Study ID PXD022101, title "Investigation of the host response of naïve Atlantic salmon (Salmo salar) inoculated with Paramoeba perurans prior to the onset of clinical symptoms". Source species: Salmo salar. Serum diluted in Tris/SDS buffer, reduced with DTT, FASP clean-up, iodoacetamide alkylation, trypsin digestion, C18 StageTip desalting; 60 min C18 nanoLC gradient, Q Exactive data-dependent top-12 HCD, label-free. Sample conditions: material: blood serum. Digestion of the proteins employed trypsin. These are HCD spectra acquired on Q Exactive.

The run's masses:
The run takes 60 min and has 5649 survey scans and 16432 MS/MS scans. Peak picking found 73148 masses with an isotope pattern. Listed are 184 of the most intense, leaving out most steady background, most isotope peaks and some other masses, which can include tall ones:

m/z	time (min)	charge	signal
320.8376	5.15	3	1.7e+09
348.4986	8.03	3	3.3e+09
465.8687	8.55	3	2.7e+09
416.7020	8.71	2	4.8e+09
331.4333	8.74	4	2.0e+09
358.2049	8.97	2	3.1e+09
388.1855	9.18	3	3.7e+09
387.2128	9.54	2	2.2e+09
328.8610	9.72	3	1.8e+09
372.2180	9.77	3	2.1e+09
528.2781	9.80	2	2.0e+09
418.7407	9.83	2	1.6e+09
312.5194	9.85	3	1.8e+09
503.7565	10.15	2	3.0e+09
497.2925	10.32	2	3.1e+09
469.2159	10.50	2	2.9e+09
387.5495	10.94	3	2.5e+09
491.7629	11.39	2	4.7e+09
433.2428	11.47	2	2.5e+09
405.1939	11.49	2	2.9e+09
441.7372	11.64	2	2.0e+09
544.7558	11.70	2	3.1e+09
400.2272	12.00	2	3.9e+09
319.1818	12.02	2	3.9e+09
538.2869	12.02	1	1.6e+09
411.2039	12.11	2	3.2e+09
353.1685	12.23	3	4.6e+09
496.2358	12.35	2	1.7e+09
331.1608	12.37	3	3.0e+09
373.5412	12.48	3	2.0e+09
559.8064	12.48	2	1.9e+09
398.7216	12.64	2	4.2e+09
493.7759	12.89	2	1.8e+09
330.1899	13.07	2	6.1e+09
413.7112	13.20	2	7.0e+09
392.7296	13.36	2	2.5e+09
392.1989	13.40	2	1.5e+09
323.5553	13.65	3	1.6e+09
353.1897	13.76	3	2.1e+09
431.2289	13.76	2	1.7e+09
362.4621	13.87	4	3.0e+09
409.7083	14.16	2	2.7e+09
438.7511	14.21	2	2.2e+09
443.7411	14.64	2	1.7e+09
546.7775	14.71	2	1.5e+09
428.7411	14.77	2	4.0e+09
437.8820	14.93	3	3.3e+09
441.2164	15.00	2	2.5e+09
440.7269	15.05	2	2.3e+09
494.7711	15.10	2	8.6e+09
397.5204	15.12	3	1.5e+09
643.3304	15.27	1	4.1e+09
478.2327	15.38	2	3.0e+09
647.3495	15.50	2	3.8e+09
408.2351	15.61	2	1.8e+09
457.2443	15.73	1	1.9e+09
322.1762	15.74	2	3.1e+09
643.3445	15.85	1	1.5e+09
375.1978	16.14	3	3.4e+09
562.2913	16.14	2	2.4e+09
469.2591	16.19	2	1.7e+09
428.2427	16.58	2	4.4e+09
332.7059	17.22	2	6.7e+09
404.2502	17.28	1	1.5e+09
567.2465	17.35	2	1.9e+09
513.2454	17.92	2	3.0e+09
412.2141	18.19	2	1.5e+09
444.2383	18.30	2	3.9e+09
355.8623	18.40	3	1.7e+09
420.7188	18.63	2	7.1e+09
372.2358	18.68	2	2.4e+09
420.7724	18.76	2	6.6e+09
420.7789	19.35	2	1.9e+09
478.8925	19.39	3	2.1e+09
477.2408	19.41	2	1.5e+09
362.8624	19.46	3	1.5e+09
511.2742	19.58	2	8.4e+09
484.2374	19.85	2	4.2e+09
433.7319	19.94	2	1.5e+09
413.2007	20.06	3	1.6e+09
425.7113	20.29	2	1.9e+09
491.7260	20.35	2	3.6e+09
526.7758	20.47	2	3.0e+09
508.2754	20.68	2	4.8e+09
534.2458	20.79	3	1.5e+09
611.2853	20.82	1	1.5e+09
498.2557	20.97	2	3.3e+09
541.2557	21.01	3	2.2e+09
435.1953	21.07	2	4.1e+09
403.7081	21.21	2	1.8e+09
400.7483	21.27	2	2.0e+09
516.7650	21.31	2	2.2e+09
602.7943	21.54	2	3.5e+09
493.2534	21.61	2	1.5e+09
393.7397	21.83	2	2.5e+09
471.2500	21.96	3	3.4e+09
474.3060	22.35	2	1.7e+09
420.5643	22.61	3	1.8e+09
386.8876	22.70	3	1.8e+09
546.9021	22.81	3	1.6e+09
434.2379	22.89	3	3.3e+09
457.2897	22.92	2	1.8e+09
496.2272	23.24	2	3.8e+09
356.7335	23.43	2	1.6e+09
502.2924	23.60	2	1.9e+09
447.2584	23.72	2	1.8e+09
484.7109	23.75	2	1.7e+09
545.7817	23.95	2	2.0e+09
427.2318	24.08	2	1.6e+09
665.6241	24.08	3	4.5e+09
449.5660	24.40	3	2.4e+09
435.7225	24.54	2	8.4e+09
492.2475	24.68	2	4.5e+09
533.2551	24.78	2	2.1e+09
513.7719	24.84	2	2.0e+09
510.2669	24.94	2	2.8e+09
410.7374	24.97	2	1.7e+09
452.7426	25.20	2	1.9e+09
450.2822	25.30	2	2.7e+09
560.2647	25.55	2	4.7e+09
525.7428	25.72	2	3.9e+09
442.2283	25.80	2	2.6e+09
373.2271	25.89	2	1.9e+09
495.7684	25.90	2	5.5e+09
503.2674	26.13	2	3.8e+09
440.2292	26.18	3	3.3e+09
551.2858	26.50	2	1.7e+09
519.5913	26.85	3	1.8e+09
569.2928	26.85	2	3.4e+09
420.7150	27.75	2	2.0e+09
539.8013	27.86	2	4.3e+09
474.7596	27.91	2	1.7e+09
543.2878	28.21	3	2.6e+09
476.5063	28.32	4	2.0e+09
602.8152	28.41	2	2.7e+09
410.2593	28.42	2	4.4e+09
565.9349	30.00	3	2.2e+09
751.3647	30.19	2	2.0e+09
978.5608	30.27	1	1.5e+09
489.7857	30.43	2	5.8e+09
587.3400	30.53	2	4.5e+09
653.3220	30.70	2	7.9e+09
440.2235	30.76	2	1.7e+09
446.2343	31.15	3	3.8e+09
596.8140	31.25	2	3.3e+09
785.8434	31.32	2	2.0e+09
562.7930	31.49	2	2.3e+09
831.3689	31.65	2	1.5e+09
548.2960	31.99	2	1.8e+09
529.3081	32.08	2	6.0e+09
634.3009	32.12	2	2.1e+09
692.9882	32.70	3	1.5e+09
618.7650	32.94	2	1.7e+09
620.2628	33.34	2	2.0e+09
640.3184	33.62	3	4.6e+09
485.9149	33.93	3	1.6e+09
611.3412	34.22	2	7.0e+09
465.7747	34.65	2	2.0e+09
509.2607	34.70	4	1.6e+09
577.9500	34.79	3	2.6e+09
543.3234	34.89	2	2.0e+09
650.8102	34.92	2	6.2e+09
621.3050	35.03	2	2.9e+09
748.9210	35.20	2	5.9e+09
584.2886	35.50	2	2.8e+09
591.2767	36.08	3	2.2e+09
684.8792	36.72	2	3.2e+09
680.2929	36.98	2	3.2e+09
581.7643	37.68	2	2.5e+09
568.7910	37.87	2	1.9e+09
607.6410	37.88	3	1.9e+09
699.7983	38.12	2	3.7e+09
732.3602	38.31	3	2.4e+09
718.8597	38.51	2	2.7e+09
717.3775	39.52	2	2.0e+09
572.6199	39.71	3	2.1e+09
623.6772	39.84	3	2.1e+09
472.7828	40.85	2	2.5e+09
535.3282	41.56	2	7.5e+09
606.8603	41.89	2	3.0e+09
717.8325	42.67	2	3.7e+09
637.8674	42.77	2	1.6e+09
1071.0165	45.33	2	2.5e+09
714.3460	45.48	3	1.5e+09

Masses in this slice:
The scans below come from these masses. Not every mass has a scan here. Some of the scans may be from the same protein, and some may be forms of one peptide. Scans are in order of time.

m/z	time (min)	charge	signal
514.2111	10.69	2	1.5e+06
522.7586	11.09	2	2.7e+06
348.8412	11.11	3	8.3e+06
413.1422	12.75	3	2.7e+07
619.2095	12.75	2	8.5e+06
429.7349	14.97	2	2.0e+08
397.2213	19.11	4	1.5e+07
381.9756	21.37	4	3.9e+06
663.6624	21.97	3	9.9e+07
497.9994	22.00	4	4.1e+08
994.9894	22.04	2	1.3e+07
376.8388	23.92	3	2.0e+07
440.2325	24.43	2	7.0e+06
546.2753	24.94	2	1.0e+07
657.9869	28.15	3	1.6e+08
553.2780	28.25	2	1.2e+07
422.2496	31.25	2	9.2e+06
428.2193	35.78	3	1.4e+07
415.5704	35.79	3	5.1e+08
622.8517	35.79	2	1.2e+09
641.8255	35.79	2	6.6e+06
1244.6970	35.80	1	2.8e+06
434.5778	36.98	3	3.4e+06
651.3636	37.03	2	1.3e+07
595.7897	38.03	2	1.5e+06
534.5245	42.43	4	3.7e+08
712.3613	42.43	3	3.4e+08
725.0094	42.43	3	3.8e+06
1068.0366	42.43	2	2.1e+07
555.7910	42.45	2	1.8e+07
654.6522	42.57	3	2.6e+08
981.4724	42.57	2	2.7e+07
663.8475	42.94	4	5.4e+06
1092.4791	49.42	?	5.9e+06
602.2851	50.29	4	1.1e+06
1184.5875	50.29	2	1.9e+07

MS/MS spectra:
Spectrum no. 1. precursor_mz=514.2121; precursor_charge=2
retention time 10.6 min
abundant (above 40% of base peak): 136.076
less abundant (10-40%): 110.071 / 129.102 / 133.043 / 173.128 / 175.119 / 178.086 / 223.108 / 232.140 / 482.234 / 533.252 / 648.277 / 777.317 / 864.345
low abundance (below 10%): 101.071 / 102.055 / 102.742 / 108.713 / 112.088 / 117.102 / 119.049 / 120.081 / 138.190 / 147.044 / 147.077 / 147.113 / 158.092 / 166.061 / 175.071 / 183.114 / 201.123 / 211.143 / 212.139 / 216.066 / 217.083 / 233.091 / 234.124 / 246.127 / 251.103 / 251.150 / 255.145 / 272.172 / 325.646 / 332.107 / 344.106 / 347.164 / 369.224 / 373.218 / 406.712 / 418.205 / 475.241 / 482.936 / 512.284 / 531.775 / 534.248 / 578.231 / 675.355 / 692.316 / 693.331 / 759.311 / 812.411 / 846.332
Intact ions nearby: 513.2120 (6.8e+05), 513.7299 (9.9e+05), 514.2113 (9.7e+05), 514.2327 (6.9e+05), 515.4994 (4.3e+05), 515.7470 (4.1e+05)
Ion assignments:
175.12: y1
272.17: y2
373.22: y3
533.25: y4
648.28: y5
777.32: y6
864.35: y7
251.10: b2
158.09: y1-NH3
255.15: y2-NH3
759.31: y6-H2O
846.33: y7-H2O
233.09: b2-H2O
223.11: a2
217.08: internal SE
332.11: internal SED
102.06: immonium E
112.09: immonium R-NH3
133.04: immonium C(cam)
136.08: immonium Y
Peptide: YSEDC(cam)TPR
Posterior probability: 99%
Could also be: -
Source protein: Fibrinogen gamma chain (fgg, A0A1S3RF10)

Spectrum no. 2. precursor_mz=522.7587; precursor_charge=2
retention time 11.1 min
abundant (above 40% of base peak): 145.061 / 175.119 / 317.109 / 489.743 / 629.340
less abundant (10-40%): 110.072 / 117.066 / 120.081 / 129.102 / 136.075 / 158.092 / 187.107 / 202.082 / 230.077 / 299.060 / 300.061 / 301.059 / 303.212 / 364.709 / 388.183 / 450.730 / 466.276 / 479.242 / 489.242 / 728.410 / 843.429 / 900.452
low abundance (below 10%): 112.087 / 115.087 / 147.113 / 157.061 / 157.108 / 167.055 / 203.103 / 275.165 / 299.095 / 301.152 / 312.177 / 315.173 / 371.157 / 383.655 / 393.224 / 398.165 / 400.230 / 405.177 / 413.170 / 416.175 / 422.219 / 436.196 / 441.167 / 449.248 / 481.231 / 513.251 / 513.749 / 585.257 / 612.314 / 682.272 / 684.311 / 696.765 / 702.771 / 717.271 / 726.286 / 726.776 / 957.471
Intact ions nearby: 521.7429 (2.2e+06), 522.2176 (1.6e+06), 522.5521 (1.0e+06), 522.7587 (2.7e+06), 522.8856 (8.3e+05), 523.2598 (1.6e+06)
Ion assignments:
175.12: y1
303.21: y2
466.28: y3
629.34: y4
315.17: y4^2
728.41: y5
364.71: y5^2
843.43: y6
422.22: y6^2
900.45: y7
450.73: y7^2
957.47: y8
479.24: y8^2
145.06: b2
202.08: b3
317.11: b4
416.18: b5
157.11: y1-H2O
158.09: y1-NH3
449.25: y3-NH3
612.31: y4-NH3
299.10: b4-H2O
398.17: b5-H2O
117.07: a2
388.18: a5
513.75: p-H2O^2
230.08: internal GGD
112.09: immonium R-NH3
136.08: immonium Y
Peptide: SGGDVYYKR
Posterior probability: 99%
Could also be: -
Source protein: Fibrinogen gamma chain (fgg, A0A1S3RF10)

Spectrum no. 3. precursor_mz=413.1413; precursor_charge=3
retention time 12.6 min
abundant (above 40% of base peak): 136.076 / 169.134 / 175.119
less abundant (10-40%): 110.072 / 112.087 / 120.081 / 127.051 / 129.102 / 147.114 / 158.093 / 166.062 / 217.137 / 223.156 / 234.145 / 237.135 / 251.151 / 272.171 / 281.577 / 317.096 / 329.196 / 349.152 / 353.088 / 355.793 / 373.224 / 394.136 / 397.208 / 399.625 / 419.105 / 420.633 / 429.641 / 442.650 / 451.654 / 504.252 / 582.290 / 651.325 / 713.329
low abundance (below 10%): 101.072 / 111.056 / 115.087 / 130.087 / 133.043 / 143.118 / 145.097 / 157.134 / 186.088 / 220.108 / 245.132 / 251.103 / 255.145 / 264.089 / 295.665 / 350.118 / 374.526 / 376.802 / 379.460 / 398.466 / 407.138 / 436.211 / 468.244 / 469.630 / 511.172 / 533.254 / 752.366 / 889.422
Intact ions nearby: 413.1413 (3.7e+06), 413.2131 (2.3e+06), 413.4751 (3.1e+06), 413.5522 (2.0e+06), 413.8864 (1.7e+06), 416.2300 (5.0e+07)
Against scan 1, this peptide measures about 209.99 Da heavier. The peaks in common include scan 1's y1, y2, y3 and y4.
Ion assignments:
175.12: y1
272.17: y2
373.22: y3
533.25: y4
451.65: y7^2
355.79: y8^3
394.14: y9^3
158.09: y1-NH3
255.15: y2-NH3
399.63: y6-NH3^2
442.65: y7-H2O^2
407.14: p-H2O^3
112.09: immonium R-NH3
133.04: immonium C(cam)
136.08: immonium Y
Peptide: GDYSEDC(cam)TPR with a calcium ion in place of two protons (+37.947 Da) (unlocalised)
Posterior probability: 90%
Could also be: -
Source protein: Fibrinogen gamma chain (fgg, A0A1S3RF10)

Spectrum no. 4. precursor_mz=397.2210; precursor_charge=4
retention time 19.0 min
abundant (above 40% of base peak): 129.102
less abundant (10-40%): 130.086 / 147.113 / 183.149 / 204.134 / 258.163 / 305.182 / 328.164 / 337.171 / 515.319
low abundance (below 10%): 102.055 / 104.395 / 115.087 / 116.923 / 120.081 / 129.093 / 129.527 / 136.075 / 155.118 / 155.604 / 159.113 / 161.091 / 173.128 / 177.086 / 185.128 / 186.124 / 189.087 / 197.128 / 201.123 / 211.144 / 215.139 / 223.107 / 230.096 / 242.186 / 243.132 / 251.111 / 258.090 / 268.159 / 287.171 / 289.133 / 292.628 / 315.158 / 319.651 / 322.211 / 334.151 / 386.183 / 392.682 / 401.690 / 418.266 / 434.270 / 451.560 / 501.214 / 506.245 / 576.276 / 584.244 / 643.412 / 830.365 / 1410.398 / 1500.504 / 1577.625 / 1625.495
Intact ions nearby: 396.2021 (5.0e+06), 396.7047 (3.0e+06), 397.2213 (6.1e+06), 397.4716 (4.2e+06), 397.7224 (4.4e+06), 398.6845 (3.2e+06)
Ion assignments:
147.11: y1
204.13: y2
305.18: y3
418.27: y4
515.32: y5
258.16: y5^2
643.41: y6
322.21: y6^2
258.09: b2
386.18: b3
501.21: b4
251.11: b4^2
830.37: b7
129.10: y1-H2O
130.09: y1-NH3
186.12: y2-H2O
287.17: y3-H2O
201.12: y4-NH3^2
434.27: y8-H2O^2
584.24: b5-H2O
292.63: b5-H2O^2
230.10: a2
183.15: internal PI-CO
197.13: internal IT-H2O
211.14: internal PI
215.14: internal IT
242.19: internal IK
243.13: internal EI
289.13: internal C(cam)K
102.06: immonium E
Peptide: PC(cam)KDTVEIKPITGK
Posterior probability: 99%
Could also be: -
Source protein: Fibrinogen gamma chain (fgg, A0A1S3RF10)

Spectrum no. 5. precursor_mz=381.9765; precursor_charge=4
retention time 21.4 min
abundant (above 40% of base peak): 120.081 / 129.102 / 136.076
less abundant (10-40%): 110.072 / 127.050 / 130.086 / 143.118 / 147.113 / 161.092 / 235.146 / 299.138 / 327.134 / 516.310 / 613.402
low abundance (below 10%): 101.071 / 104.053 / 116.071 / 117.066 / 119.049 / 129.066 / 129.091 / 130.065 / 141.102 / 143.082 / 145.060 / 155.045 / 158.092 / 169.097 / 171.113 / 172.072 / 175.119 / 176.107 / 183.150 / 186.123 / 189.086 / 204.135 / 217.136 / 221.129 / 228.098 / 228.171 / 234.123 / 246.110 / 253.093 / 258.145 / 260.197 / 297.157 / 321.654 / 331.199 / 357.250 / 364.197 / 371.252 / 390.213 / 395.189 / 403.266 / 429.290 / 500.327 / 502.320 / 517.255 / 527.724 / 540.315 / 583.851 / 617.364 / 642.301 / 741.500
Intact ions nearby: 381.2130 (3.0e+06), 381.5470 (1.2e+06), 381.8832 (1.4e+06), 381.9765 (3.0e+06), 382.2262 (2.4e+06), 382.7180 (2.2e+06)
Ion assignments:
147.11: y1
403.27: y3
613.40: y5
741.50: y6
371.25: y6^2
502.32: y8^2
583.85: y9^2
189.09: b2
246.11: b3
129.10: y1-H2O
130.09: y1-NH3
228.10: b3-H2O
161.09: a2
258.15: internal SGL
136.08: immonium Y
Peptide: TSGLYYVKPLK(cam)AK
Posterior probability: 70%
Could also be: -
Source protein: Fibrinogen gamma chain (fgg, A0A1S3RF10), if the peptide is right

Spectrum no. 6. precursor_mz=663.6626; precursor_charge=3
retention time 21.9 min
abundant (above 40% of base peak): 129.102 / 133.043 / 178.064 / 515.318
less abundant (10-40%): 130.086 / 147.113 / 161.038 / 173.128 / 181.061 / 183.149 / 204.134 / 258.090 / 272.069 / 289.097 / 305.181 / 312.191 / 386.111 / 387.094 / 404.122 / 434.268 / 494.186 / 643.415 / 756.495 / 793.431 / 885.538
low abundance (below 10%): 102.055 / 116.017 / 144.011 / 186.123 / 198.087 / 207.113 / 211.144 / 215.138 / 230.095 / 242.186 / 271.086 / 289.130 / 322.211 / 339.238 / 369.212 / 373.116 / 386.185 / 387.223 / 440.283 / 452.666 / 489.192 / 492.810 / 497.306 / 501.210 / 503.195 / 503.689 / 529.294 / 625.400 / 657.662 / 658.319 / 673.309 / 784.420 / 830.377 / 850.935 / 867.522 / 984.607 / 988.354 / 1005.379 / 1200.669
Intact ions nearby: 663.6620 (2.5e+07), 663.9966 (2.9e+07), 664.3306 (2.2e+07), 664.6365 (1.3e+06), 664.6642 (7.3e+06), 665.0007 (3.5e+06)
Against scan 4, the neutral mass is about 403.11 Da heavier. Recurring here: that scan's y1, y2, y3, y5, y6 and y6^2. Moved by the same mass, divided by the ion's charge: scan 4's b4^2 to 452.67 (b7^2 here).
Ion assignments:
147.11: y1
204.13: y2
305.18: y3
515.32: y5
643.42: y6
322.21: y6^2
756.50: y7
885.54: y8
984.61: y9
492.81: y9^2
1200.67: y11
793.43: y14^2
529.29: y14^3
850.94: y15^2
289.10: b2
404.12: b3
452.67: b7^2
1005.38: b8
503.20: b8^2
129.10: y1-H2O
130.09: y1-NH3
186.12: y2-H2O
497.31: y5-H2O
625.40: y6-H2O
867.52: y8-H2O
434.27: y8-H2O^2
784.42: y14-H2O^2
271.09: b2-H2O
272.07: b2-NH3
386.11: b3-H2O
387.09: b3-NH3
988.35: b8-NH3
494.19: b8-H2O^2
133.04: a1
657.66: p-H2O^3
183.15: internal PI-CO
211.14: internal PI
215.14: internal IT
230.10: internal PC(cam)-CO
242.19: internal IK
258.09: internal PC(cam)
312.19: internal PIT
339.24: internal IKP
369.21: internal PITG
373.12: internal DPC(cam)
386.19: internal PC(cam)K
440.28: internal KPIT
501.21: internal DPC(cam)K
102.06: immonium E
Peptide: C(cam)QDPC(cam)KDTVEIKPITGK
Posterior probability: 99%
Could also be: -
Source protein: Fibrinogen gamma chain (fgg, A0A1S3RF10)

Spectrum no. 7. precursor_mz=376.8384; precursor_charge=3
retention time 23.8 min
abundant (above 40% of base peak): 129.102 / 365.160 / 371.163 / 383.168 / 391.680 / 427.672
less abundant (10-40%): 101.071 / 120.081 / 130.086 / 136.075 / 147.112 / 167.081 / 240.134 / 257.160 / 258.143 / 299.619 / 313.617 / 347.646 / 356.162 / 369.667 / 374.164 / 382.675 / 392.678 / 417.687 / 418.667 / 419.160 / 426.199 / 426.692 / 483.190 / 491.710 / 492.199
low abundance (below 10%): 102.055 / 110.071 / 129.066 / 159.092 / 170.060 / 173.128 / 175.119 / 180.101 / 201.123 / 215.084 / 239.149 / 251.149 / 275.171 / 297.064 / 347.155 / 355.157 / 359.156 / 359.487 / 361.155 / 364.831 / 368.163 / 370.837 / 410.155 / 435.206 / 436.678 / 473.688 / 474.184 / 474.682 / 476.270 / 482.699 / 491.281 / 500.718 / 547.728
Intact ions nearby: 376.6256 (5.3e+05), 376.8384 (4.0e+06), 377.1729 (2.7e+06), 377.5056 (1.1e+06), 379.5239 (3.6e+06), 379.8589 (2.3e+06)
Ion assignments:
147.11: y1
275.17: y2
435.21: y7^2
500.72: y8^2
129.10: y1-H2O
130.09: y1-NH3
257.16: y2-H2O
258.14: y2-NH3
426.20: y7-H2O^2
426.69: y7-NH3^2
101.07: a1
370.84: p-H2O^3
371.16: p-NH3^3
Peptide: QMSIQLDQK and a calcium ion in place of two protons (+37.947 Da), position not fixed by the fragments
Posterior probability: 45%
Could also be: -
Source protein: Fibrinogen gamma chain (fgg, A0A1S3RF10), if the peptide is right

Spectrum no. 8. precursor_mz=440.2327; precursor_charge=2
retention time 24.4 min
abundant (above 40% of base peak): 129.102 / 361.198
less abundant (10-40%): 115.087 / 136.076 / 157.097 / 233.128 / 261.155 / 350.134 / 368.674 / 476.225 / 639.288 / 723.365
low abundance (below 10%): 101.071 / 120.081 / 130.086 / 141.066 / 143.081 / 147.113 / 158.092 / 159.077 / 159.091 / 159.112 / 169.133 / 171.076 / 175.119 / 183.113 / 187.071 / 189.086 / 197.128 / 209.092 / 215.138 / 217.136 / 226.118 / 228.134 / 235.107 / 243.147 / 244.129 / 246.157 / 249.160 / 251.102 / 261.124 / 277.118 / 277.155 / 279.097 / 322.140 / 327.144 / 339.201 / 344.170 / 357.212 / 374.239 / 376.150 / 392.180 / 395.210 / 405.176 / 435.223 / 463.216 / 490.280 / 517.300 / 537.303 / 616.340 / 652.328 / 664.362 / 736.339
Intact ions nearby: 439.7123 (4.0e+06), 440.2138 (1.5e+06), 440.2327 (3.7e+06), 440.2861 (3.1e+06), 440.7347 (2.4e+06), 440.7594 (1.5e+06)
Ion assignments:
147.11: y1
261.16: y2
374.24: y3
537.30: y4
652.33: y5
723.37: y6
157.10: b2
228.13: b3
130.09: y1-NH3
243.15: y2-H2O
244.13: y2-NH3
357.21: y3-NH3
129.10: a2
159.08: internal AD-CO
187.07: internal AD
249.16: internal YL-CO
251.10: internal DY-CO
277.16: internal YL
279.10: internal DY
350.13: internal ADY
392.18: internal DYL
463.22: internal ADYL
136.08: immonium Y
Peptide: GVADYLNK
Posterior probability: 99%
Could also be: -
Source protein: Fibrinogen gamma chain (fgg, A0A1S3RF10)

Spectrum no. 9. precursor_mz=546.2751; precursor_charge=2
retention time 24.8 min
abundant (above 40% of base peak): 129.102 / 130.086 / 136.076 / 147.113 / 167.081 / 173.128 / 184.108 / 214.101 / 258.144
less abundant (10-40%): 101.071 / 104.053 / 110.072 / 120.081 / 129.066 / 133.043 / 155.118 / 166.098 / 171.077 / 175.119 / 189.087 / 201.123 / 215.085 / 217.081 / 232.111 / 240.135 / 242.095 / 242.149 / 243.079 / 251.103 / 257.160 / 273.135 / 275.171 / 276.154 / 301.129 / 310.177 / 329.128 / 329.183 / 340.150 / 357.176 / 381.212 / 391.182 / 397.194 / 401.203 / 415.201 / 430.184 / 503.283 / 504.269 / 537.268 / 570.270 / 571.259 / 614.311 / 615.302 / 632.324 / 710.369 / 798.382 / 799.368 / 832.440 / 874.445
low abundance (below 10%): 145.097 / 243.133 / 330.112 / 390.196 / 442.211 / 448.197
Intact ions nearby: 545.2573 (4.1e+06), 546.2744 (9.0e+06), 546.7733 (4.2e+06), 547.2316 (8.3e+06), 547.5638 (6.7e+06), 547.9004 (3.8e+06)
Ion assignments:
147.11: y1
276.15: y2
391.18: y3
504.27: y4
632.32: y5
832.44: y7
129.10: y1-H2O
130.09: y1-NH3
258.14: y2-H2O
614.31: y5-H2O
615.30: y5-NH3
242.10: b2-H2O
243.08: b2-NH3
329.13: b3-H2O
330.11: b3-NH3
442.21: b4-H2O
570.27: b5-H2O
571.26: b5-NH3
798.38: b7-H2O
799.37: b7-NH3
101.07: a1
232.11: a2
537.27: p-H2O^2
329.18: internal SIQ
357.18: internal QLD
104.05: immonium M
Peptide: QMSIQLDQ(deam)K
Posterior probability: 85%
Could also be: QMSIQ(deam)LDQK [10%]
These differ only in where the modification sits.
Source protein: Fibrinogen gamma chain (fgg, A0A1S3RF10)

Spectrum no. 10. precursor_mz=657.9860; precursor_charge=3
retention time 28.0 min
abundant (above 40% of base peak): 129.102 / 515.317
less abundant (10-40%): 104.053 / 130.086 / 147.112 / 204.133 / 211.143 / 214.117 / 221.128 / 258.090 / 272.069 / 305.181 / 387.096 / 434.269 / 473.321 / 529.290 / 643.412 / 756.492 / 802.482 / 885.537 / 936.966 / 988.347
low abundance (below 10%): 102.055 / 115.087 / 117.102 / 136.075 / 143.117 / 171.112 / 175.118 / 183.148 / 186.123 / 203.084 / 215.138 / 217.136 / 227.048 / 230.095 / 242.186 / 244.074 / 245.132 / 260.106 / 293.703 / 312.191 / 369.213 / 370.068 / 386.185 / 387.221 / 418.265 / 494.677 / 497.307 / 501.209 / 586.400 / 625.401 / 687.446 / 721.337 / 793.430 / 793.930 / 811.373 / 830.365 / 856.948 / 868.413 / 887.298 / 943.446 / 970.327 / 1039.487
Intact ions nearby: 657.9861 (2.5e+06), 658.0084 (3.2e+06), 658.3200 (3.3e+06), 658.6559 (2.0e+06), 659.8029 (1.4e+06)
Compared with scan 6, this peptide measures about 17.03 Da lighter. The peaks in common include that scan's y2, y3, y5, y6, y7, y8, y14^2 and y14^3. Shifted by that mass, divided by the ion's charge: scan 6's b2 to 272.07, b3 to 387.10, b8 to 988.35, b8^2 to 494.68.
Ion assignments:
147.11: y1
204.13: y2
305.18: y3
418.27: y4
515.32: y5
643.41: y6
756.49: y7
885.54: y8
793.43: y14^2
529.29: y14^3
272.07: b2
387.10: b3
887.30: b7
988.35: b8
494.68: b8^2
129.10: y1-H2O
130.09: y1-NH3
186.12: y2-H2O
497.31: y5-H2O
625.40: y6-H2O
434.27: y8-H2O^2
370.07: b3-NH3
970.33: b8-H2O
244.07: a2
183.15: internal PI-CO
211.14: internal PI
215.14: internal IT
230.10: internal PC(cam)-CO
242.19: internal IK
258.09: internal PC(cam)
312.19: internal PIT
369.21: internal PITG
386.19: internal PC(cam)K
501.21: internal DPC(cam)K
102.06: immonium E
793.93: y14^2 iso1
Peptide: C(cam)Q(-nh3)DPC(cam)KDTVEIKPITGK
Posterior probability: 75%
Could also be: -
Source protein: Fibrinogen gamma chain (fgg, A0A1S3RF10), if the peptide is right

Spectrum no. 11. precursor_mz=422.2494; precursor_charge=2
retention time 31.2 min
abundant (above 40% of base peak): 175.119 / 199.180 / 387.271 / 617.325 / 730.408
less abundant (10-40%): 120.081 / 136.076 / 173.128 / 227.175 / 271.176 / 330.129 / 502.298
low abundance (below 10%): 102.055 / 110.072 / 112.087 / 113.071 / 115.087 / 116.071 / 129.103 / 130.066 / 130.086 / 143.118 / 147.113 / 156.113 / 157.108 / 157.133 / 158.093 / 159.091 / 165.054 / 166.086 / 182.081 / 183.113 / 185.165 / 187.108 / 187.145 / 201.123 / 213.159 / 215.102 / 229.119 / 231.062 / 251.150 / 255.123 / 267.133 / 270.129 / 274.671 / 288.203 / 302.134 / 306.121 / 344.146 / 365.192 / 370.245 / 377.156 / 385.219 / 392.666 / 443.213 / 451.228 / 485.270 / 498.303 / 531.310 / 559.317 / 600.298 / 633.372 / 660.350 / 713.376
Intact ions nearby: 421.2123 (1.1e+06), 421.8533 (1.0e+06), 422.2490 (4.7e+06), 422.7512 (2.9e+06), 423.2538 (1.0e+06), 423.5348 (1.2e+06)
Ion assignments:
175.12: y1
288.20: y2
387.27: y3
502.30: y4
617.33: y5
730.41: y6
227.18: b2
157.11: y1-H2O
158.09: y1-NH3
271.18: y2-NH3
370.25: y3-NH3
485.27: y4-NH3
600.30: y5-NH3
713.38: y6-NH3
199.18: a2
185.17: internal VL-CO
187.11: internal DV-CO
201.12: internal LD-CO
213.16: internal VL
215.10: internal DV
229.12: internal LD
231.06: internal DD
330.13: internal DDV
344.15: internal LDD
443.21: internal LDDV
112.09: immonium R-NH3
Peptide: ILDDVLR
Posterior probability: 99%
Could also be: -
Source protein: Fibrinogen gamma chain (fgg, A0A1S3RF10)

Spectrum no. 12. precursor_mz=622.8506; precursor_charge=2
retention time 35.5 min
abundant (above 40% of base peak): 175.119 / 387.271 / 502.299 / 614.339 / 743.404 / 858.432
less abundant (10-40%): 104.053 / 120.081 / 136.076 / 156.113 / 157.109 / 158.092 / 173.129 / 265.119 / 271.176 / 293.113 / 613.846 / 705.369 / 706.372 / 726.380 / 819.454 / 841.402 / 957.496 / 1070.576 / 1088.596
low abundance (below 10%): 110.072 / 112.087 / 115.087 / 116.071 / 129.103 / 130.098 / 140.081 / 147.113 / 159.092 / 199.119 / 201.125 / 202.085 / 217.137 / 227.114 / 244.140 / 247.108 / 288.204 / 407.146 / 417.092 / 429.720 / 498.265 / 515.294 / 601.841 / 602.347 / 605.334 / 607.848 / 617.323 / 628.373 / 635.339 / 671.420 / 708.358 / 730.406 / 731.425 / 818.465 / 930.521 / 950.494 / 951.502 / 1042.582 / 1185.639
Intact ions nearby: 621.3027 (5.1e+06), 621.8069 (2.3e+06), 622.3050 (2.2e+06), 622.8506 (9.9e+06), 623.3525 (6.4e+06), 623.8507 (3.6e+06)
Compared with scan 11, the neutral mass is about 401.20 Da heavier. Shared peaks include scan 11's y1, y2, y3, y4, y5 and y6. Moved by the same mass: that scan's b2 to 628.37 (b6 here).
Ion assignments:
175.12: y1
288.20: y2
387.27: y3
502.30: y4
617.32: y5
730.41: y6
930.52: y8
1088.60: y10
244.14: b2
515.29: b5
628.37: b6
743.40: b7
858.43: b8
429.72: b8^2
957.50: b9
1070.58: b10
157.11: y1-H2O
158.09: y1-NH3
271.18: y2-NH3
227.11: b2-NH3
498.27: b5-NH3
726.38: b7-NH3
841.40: b8-NH3
1042.58: a10
613.85: p-H2O^2
614.34: p-NH3^2
173.13: internal SI-CO
201.13: internal SI
112.09: immonium R-NH3
Peptide: RSASILDDVLR
Posterior probability: 99%
Could also be: -
Source protein: Fibrinogen gamma chain (fgg, A0A1S3RF10)

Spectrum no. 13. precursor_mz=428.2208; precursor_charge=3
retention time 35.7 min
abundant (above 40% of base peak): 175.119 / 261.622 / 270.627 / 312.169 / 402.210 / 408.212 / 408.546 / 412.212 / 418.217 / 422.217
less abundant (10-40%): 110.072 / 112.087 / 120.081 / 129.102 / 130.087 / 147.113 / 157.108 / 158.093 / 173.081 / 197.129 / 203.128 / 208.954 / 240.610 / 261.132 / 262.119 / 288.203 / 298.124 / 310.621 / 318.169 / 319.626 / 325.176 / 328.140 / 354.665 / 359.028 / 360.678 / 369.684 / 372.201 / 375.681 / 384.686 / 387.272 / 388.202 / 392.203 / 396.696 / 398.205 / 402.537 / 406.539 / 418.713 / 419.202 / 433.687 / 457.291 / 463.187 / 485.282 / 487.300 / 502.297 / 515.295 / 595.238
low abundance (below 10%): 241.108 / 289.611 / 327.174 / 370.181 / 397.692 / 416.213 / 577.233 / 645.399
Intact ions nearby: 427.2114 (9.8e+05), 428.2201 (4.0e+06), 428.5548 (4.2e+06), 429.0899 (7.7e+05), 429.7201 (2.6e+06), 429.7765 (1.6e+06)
Against scan 12, the neutral mass is about 37.95 Da heavier. Recurring here: scan 12's b5, y1, y2 and y3.
Ion assignments:
175.12: y1
288.20: y2
387.27: y3
270.63: y4^2
328.14: y5^2
384.69: y6^2
158.09: b3^2
402.21: b4
515.30: b5
372.20: b7^2
157.11: y1-H2O
261.62: y4-H2O^2
262.12: y4-NH3^2
319.63: y5-NH3^2
375.68: y6-H2O^2
487.30: a5
422.22: p-H2O^3
112.09: immonium R-NH3
Peptide: RSASILDDVLR plus a potassium ion in place of a proton (+37.956 Da), site not determined
Posterior probability: 90%
Could also be: -
Source protein: Fibrinogen gamma chain (fgg, A0A1S3RF10)

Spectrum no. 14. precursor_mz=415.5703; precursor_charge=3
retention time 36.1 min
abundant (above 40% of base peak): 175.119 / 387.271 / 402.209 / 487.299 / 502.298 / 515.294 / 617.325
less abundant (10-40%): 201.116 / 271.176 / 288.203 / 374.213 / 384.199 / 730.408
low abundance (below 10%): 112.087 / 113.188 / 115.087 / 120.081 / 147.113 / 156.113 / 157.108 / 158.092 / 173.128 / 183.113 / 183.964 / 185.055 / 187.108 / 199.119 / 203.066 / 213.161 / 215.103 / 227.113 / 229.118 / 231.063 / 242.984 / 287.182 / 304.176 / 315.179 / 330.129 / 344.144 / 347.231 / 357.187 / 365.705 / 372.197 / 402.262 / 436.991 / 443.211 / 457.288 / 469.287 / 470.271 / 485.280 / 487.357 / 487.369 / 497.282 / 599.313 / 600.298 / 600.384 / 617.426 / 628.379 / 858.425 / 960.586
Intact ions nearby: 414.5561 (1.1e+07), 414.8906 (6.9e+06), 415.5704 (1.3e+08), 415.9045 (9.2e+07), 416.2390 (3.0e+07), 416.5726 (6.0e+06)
Same neutral mass as scan 12, at another charge. Shared peaks include that scan's b6, b8, y1, y2, y3, y4, y5 and y6.
Ion assignments:
175.12: y1
288.20: y2
387.27: y3
502.30: y4
617.33: y5
730.41: y6
365.71: y6^2
315.18: b3
158.09: b3^2
402.21: b4
515.29: b5
628.38: b6
858.43: b8
157.11: y1-H2O
271.18: y2-NH3
599.31: y5-H2O
600.30: y5-NH3
227.11: b2-NH3
384.20: b4-H2O
497.28: b5-H2O
287.18: a3
374.21: a4
487.30: a5
600.38: a6
187.11: internal DV-CO
203.07: internal DD-CO
213.16: internal VL
215.10: internal DV
229.12: internal LD
231.06: internal DD
330.13: internal DDV
344.14: internal LDD
443.21: internal LDDV
112.09: immonium R-NH3
Peptide: RSASILDDVLR
Posterior probability: 99%
Could also be: -
Source protein: Fibrinogen gamma chain (fgg, A0A1S3RF10)

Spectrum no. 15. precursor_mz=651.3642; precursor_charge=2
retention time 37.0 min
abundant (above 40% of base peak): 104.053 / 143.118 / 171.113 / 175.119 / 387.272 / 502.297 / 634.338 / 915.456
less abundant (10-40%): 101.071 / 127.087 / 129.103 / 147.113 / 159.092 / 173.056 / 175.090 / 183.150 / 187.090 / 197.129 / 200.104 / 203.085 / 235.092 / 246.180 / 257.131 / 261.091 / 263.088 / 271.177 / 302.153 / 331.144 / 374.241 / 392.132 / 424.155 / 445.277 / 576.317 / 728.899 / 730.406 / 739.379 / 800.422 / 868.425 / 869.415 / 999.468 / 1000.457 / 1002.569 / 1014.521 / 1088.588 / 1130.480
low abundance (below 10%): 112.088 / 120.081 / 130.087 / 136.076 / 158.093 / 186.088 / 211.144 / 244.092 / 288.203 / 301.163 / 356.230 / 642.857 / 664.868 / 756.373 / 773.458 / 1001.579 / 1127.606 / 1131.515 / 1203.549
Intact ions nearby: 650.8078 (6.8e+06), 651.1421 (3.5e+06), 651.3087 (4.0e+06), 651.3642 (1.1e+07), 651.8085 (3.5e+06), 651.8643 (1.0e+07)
Against scan 14, the neutral mass is about 57.02 Da heavier. The peaks in common include scan 14's y1, y2, y3, y4 and y6. Shifted by that mass: that scan's b8 to 915.46.
Ion assignments:
175.12: y1
288.20: y2
387.27: y3
502.30: y4
730.41: y6
1001.58: y9
1088.59: y10
301.16: b2
800.42: b7
915.46: b8
1014.52: b9
1127.61: b10
158.09: y1-NH3
271.18: y2-NH3
642.86: p-NH3^2
112.09: immonium R-NH3
Peptide: (cam)-RSASILDDVLR
Posterior probability: 85%
Could also be: -
Source protein: Fibrinogen gamma chain (fgg, A0A1S3RF10)

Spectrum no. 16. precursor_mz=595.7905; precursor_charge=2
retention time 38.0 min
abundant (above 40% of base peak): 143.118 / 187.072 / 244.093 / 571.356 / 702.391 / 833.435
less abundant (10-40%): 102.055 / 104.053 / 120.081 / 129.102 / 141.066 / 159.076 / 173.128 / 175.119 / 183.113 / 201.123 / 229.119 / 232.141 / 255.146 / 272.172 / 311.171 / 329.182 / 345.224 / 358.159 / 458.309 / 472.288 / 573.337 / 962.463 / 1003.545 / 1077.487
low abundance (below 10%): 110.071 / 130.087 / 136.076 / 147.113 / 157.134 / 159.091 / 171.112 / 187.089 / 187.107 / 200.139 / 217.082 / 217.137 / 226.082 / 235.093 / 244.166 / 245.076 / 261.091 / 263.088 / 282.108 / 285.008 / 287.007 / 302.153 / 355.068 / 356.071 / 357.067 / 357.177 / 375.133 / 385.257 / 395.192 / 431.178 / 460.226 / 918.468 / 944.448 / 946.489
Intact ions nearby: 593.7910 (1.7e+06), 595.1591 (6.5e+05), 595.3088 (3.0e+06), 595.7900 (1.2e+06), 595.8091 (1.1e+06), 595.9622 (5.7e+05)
Ion assignments:
175.12: y1
232.14: y2
345.22: y3
458.31: y4
573.34: y5
962.46: y8
1077.49: y9
229.12: b2
358.16: b3
944.45: y8-H2O
201.12: a2
102.06: immonium E
104.05: immonium M
Peptide: LDEMEDILGR
Posterior probability: 99%
Could also be: -
Source protein: Fibrinogen gamma chain (fgg, A0A1S3RF10)

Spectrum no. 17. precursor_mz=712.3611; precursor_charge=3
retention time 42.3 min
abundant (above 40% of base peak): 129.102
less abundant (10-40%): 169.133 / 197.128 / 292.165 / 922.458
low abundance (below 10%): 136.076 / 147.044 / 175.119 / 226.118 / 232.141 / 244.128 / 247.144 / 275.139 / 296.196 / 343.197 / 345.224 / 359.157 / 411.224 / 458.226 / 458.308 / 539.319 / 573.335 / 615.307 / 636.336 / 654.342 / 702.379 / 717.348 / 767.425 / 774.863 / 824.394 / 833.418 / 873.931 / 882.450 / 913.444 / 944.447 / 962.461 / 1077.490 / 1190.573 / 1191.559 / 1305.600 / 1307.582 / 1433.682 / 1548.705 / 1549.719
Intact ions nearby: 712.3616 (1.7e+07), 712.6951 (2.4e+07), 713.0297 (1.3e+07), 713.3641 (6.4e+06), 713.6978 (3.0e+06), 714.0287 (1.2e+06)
Relative to scan 16, this peptide measures about 944.50 Da heavier. Recurring here: that scan's y1, y2, y3, y4, y5, y8 and y9.
Ion assignments:
175.12: y1
232.14: y2
345.22: y3
458.31: y4
573.34: y5
833.42: y7
962.46: y8
1077.49: y9
1190.57: y10
1305.60: y11
774.86: y13^2
824.39: y14^2
873.93: y15^2
922.46: y16^2
615.31: y16^3
292.17: b2
702.38: b6
717.35: b12^2
944.45: y8-H2O
275.14: b2-NH3
296.20: internal PVV
343.20: internal VDK
359.16: internal DKD
411.22: internal PVVD
458.23: internal VDKD
539.32: internal PVVDK
654.34: internal PVVDKD
136.08: immonium Y
Peptide: YKPVVDKDLDEMEDILGR
Posterior probability: 99%
Could also be: -
Source protein: Fibrinogen gamma chain (fgg, A0A1S3RF10)

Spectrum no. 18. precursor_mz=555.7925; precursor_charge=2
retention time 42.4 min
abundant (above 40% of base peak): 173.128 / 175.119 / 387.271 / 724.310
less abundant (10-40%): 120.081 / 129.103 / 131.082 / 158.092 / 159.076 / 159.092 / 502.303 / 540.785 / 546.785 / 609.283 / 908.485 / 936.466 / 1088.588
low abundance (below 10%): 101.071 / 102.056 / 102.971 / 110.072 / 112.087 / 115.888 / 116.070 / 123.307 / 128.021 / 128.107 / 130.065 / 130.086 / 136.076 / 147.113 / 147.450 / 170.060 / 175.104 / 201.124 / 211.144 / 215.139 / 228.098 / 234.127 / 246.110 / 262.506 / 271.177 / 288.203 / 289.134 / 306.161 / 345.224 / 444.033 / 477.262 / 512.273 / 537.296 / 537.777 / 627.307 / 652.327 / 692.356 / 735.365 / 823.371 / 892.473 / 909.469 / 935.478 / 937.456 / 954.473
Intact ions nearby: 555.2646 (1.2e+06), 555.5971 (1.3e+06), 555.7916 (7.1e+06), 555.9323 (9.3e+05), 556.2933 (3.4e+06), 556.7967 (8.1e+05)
Relative to scan 12, the neutral mass is about 134.12 Da lighter. Shared peaks include scan 12's y1, y2, y3 and y4. Shifted by that mass: scan 12's b7 to 609.28 (b6 here), b8 to 724.31 (b7 here), b9 to 823.37 (b8 here), b10 to 936.47 (b9 here).
Ion assignments:
175.12: y1
288.20: y2
387.27: y3
502.30: y4
512.27: y9^2
159.08: b2
246.11: b3
609.28: b6
724.31: b7
823.37: b8
936.47: b9
158.09: y1-NH3
271.18: y2-NH3
735.37: y6-NH3
935.48: y8-NH3
228.10: b3-H2O
131.08: a2
546.79: p-H2O^2
173.13: internal SI-CO
201.12: internal SI
112.09: immonium R-NH3
Peptide: SASILDDVLR with a sodium ion in place of a proton (+21.982 Da); the site is not settled
Posterior probability: 90%
Could also be: -
Source protein: Fibrinogen gamma chain (fgg, A0A1S3RF10)

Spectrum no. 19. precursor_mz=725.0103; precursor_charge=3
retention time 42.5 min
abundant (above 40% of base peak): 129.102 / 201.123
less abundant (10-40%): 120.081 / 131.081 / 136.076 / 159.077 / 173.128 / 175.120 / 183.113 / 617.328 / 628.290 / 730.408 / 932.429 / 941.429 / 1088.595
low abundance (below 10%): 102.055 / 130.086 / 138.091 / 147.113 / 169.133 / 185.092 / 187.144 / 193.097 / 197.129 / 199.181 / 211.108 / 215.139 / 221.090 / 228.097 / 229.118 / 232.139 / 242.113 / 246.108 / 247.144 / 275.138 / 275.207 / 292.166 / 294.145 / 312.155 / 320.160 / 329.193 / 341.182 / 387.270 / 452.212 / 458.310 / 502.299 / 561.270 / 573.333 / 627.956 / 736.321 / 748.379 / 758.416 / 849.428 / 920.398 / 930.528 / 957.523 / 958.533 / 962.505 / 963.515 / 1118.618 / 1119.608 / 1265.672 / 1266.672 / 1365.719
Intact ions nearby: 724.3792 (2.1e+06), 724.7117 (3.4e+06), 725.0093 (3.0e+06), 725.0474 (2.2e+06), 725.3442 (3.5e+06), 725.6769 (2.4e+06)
Ion assignments:
175.12: y1
232.14: y2
458.31: y4
573.33: y5
941.43: y16^2
627.96: y16^3
292.17: b2
736.32: b12^2
932.43: y16-H2O^2
275.14: b2-NH3
102.06: immonium E
136.08: immonium Y
628.29: y16^3 iso1
Peptide: YKPVVDKDLDEMEDILGR + a calcium ion in place of two protons (+37.947 Da) (site open)
Posterior probability: 40%
Could also be: -
Source protein: Fibrinogen gamma chain (fgg, A0A1S3RF10), if the peptide is right

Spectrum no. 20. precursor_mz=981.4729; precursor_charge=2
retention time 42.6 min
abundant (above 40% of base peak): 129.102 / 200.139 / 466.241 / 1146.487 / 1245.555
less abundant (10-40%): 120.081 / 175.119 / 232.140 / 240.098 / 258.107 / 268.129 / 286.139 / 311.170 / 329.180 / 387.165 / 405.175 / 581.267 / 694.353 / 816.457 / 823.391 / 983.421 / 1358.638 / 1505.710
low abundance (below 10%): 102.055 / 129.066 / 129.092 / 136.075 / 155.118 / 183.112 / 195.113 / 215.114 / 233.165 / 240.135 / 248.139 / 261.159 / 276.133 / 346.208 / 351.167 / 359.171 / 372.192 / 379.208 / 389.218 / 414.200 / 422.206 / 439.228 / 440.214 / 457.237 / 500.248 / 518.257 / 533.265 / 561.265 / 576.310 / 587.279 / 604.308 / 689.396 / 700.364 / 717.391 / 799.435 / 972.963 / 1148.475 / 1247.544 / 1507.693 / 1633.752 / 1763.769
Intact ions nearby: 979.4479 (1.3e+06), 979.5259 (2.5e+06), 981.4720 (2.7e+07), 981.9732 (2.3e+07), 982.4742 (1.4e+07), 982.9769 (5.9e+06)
Ion assignments:
175.12: y1
232.14: y2
379.21: y3
466.24: y4
581.27: y5
694.35: y6
823.39: y7
983.42: y8
1146.49: y9
1245.56: y10
1358.64: y11
1505.71: y12
1633.75: y13
200.14: b2
329.18: b3
457.24: b4
604.31: b5
717.39: b6
816.46: b7
215.11: y2-NH3
183.11: b2-NH3
311.17: b3-H2O
439.23: b4-H2O
440.21: b4-NH3
587.28: b5-NH3
700.36: b6-NH3
799.44: b7-NH3
576.31: a5
689.40: a6
972.96: p-NH3^2
233.17: internal FL-CO
240.10: internal EQ-H2O
248.14: internal QF-CO
258.11: internal EQ
261.16: internal FL
276.13: internal QF
387.17: internal EQF-H2O
389.22: internal QFL
405.18: internal EQF
518.26: internal EQFL
102.06: immonium E
120.08: immonium F
136.08: immonium Y
Peptide: AKEQFLVYC(cam)EIDSFGR
Posterior probability: 99%
Could also be: -
Source protein: Fibrinogen gamma chain (fgg, A0A1S3RF10)

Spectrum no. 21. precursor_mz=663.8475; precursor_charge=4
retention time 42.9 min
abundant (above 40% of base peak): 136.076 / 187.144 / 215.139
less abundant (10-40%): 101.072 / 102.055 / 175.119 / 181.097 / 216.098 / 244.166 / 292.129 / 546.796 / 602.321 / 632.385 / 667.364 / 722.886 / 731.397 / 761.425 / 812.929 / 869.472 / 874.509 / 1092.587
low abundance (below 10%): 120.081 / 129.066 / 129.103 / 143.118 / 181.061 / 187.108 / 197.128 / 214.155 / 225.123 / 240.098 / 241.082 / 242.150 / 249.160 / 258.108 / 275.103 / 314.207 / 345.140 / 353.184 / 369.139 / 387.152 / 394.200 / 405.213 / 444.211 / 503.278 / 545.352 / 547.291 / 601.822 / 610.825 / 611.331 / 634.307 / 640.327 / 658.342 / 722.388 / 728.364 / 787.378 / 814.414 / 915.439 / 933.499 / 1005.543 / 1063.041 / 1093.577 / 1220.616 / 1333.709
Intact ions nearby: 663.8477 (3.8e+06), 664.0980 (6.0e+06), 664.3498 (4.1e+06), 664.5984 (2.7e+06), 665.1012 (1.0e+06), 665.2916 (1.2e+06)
Ion assignments:
175.12: y1
545.35: y4
632.39: y5
761.43: y6
874.51: y7
1005.54: y8
503.28: y8^2
1092.59: y9
546.80: y9^2
610.83: y10^2
1333.71: y11
667.36: y11^2
731.40: y12^2
812.93: y13^2
869.47: y14^2
933.50: y15^2
215.14: b2
314.21: b3
658.34: b6
787.38: b7
915.44: b8
601.82: y10-H2O^2
722.39: y12-H2O^2
722.89: y12-NH3^2
197.13: b2-H2O
640.33: b6-H2O
187.14: a2
187.11: internal VS
214.16: internal QI-CO
216.10: internal SQ
240.10: internal QE-H2O
242.15: internal QI
258.11: internal QE
292.13: internal YQ
345.14: internal SQE
369.14: internal QEE-H2O
387.15: internal QEE
405.21: internal QIY
444.21: internal VSQE
101.07: immonium Q
102.06: immonium E
136.08: immonium Y
611.33: y10^2 iso1
Peptide: TIVSQEEQIYQLQSMLESNKKR
Posterior probability: 99%
Could also be: -
Source protein: Fibrinogen gamma chain (fgg, A0A1S3RF10)

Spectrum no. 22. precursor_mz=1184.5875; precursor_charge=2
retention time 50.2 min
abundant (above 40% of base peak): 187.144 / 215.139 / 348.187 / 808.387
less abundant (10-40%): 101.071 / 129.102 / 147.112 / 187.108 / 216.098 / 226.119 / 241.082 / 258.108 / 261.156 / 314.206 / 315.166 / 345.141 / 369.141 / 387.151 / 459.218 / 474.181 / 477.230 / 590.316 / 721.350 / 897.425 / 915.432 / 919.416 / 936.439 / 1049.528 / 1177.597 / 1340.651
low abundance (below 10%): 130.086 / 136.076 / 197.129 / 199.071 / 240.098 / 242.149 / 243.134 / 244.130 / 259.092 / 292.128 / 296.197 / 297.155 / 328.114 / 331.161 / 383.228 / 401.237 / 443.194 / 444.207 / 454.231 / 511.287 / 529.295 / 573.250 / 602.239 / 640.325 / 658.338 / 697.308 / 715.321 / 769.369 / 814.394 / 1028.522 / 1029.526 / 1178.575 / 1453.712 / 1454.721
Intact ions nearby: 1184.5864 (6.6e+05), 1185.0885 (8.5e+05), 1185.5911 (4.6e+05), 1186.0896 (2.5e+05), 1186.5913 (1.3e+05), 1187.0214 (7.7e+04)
Compared with scan 21, the neutral mass is about 284.20 Da lighter. Recurring here: that scan's b2, b3, b6 and b8. Shifted by that mass: that scan's y4 to 261.16 (y2 here), y5 to 348.19 (y3 here), y6 to 477.23 (y4 here), y7 to 590.32 (y5 here), y8 to 721.35 (y6 here).
Ion assignments:
147.11: y1
261.16: y2
348.19: y3
477.23: y4
590.32: y5
721.35: y6
808.39: y7
936.44: y8
1049.53: y9
1177.60: y10
1340.65: y11
1453.71: y12
215.14: b2
314.21: b3
401.24: b4
529.30: b5
658.34: b6
915.43: b8
1028.52: b9
129.10: y1-H2O
130.09: y1-NH3
244.13: y2-NH3
331.16: y3-NH3
459.22: y4-H2O
919.42: y8-NH3
197.13: b2-H2O
296.20: b3-H2O
383.23: b4-H2O
511.29: b5-H2O
640.33: b6-H2O
769.37: b7-H2O
897.43: b8-H2O
187.14: a2
187.11: internal VS
216.10: internal SQ
240.10: internal QE-H2O
241.08: internal EE-H2O
242.15: internal QI
243.13: internal LE
258.11: internal QE
259.09: internal EE
292.13: internal YQ
297.16: internal VSQ-H2O
315.17: internal VSQ
345.14: internal SQE
369.14: internal QEE-H2O
387.15: internal QEE
444.21: internal VSQE
474.18: internal SQEE
101.07: immonium Q
136.08: immonium Y
1029.53: b9 iso1
1454.72: y12 iso1
Peptide: TIVSQEEQIYQLQSMLESNK
Posterior probability: 99%
Could also be: -
Source protein: Fibrinogen gamma chain (fgg, A0A1S3RF10)

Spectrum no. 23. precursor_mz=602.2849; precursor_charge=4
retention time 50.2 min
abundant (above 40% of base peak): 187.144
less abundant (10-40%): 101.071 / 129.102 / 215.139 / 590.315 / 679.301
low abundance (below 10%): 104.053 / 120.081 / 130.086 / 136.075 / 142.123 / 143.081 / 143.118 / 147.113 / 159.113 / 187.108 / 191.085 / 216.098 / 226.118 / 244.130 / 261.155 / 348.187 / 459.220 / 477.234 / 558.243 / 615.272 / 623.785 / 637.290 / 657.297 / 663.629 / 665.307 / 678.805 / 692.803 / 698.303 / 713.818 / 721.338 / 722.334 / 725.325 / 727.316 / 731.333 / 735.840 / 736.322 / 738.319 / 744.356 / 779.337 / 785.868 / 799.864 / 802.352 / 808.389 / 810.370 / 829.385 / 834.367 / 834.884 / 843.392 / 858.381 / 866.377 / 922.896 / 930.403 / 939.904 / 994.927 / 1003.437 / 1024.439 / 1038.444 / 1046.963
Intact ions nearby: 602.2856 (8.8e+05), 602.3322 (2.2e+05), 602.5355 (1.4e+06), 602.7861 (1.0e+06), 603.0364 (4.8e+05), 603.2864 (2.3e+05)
Ion assignments:
147.11: y1
261.16: y2
348.19: y3
477.23: y4
590.32: y5
808.39: y7
1003.44: y16^2
1046.96: y17^2
215.14: b2
129.10: y1-H2O
130.09: y1-NH3
244.13: y2-NH3
459.22: y4-H2O
866.38: y14-NH3^2
930.40: y15-H2O^2
994.93: y16-NH3^2
1038.44: y17-NH3^2
187.14: a2
159.11: internal VS-CO
187.11: internal VS
216.10: internal SQ
101.07: immonium Q
104.05: immonium M
136.08: immonium Y
Peptide: TIVSQEEQIYQLQSMLESNK and a calcium ion in place of two protons (+37.947 Da), position not fixed by the fragments
Posterior probability: 40%
Could also be: -
Source protein: Fibrinogen gamma chain (fgg, A0A1S3RF10), if the peptide is right

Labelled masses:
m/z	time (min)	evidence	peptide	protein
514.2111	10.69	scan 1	YSEDC(cam)TPR	fgg
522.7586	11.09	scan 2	SGGDVYYKR	fgg
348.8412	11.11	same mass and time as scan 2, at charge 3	SGGDVYYKR	fgg
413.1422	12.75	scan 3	GDYSEDC(cam)TPR with a calcium ion in place of two protons (+37.947 Da) (unlocalised)	fgg
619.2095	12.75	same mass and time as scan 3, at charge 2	GDYSEDC(cam)TPR with a calcium ion in place of two protons (+37.947 Da) (unlocalised)	fgg
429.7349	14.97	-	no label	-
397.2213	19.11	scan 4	PC(cam)KDTVEIKPITGK	fgg
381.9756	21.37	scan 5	TSGLYYVKPLK(cam)AK (uncertain)	fgg, if the peptide is right
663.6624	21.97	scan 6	C(cam)QDPC(cam)KDTVEIKPITGK	fgg
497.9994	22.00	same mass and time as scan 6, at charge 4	C(cam)QDPC(cam)KDTVEIKPITGK	fgg
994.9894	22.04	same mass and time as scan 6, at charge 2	C(cam)QDPC(cam)KDTVEIKPITGK	fgg
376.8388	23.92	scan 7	QMSIQLDQK + a calcium ion in place of two protons (+37.947 Da) (site open) (only a guess)	fgg, if the peptide is right
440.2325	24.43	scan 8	GVADYLNK	fgg
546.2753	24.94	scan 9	QMSIQLDQ(deam)K (site uncertain)	fgg
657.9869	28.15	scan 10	C(cam)Q(-nh3)DPC(cam)KDTVEIKPITGK (uncertain)	fgg, if the peptide is right
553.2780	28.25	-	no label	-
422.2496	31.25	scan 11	ILDDVLR	fgg
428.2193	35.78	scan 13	RSASILDDVLR, carrying a potassium ion in place of a proton (+37.956 Da) at an undetermined site	fgg
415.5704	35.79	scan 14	RSASILDDVLR	fgg
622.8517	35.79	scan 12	RSASILDDVLR	fgg
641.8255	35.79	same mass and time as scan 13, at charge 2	RSASILDDVLR and a potassium ion in place of a proton (+37.956 Da), position not fixed by the fragments	fgg
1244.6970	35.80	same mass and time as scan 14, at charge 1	RSASILDDVLR	fgg
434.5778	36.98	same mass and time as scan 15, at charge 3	(cam)-RSASILDDVLR	fgg
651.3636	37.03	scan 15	(cam)-RSASILDDVLR	fgg
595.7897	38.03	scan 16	LDEMEDILGR	fgg
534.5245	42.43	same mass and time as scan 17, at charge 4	YKPVVDKDLDEMEDILGR	fgg
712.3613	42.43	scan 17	YKPVVDKDLDEMEDILGR	fgg
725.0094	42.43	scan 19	YKPVVDKDLDEMEDILGR + a calcium ion in place of two protons (+37.947 Da) (site open) (only a guess)	fgg, if the peptide is right
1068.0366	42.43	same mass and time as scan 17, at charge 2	YKPVVDKDLDEMEDILGR	fgg
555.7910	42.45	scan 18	SASILDDVLR with a sodium ion in place of a proton (+21.982 Da); the site is not settled	fgg
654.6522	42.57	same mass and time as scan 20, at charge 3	AKEQFLVYC(cam)EIDSFGR	fgg
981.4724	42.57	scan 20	AKEQFLVYC(cam)EIDSFGR	fgg
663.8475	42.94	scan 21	TIVSQEEQIYQLQSMLESNKKR	fgg
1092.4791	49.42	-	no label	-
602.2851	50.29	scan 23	TIVSQEEQIYQLQSMLESNK with a calcium ion in place of two protons (+37.947 Da) (unlocalised) (only a guess)	fgg, if the peptide is right
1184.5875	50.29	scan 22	TIVSQEEQIYQLQSMLESNK	fgg

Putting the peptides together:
- Scans 1, 2, 3, 4, 6, 8, 9, 11, 12, 13, 14, 15, 16, 17, 18, 20, 21 and 22: 15 peptides of Fibrinogen gamma chain (fgg, A0A1S3RF10). These scans cover residues 25-34, 46-71, 96-114, 118-139, 145-170 and 193-208 of its 429 residues. Scans 5, 7, 10, 19 and 23 may belong here too.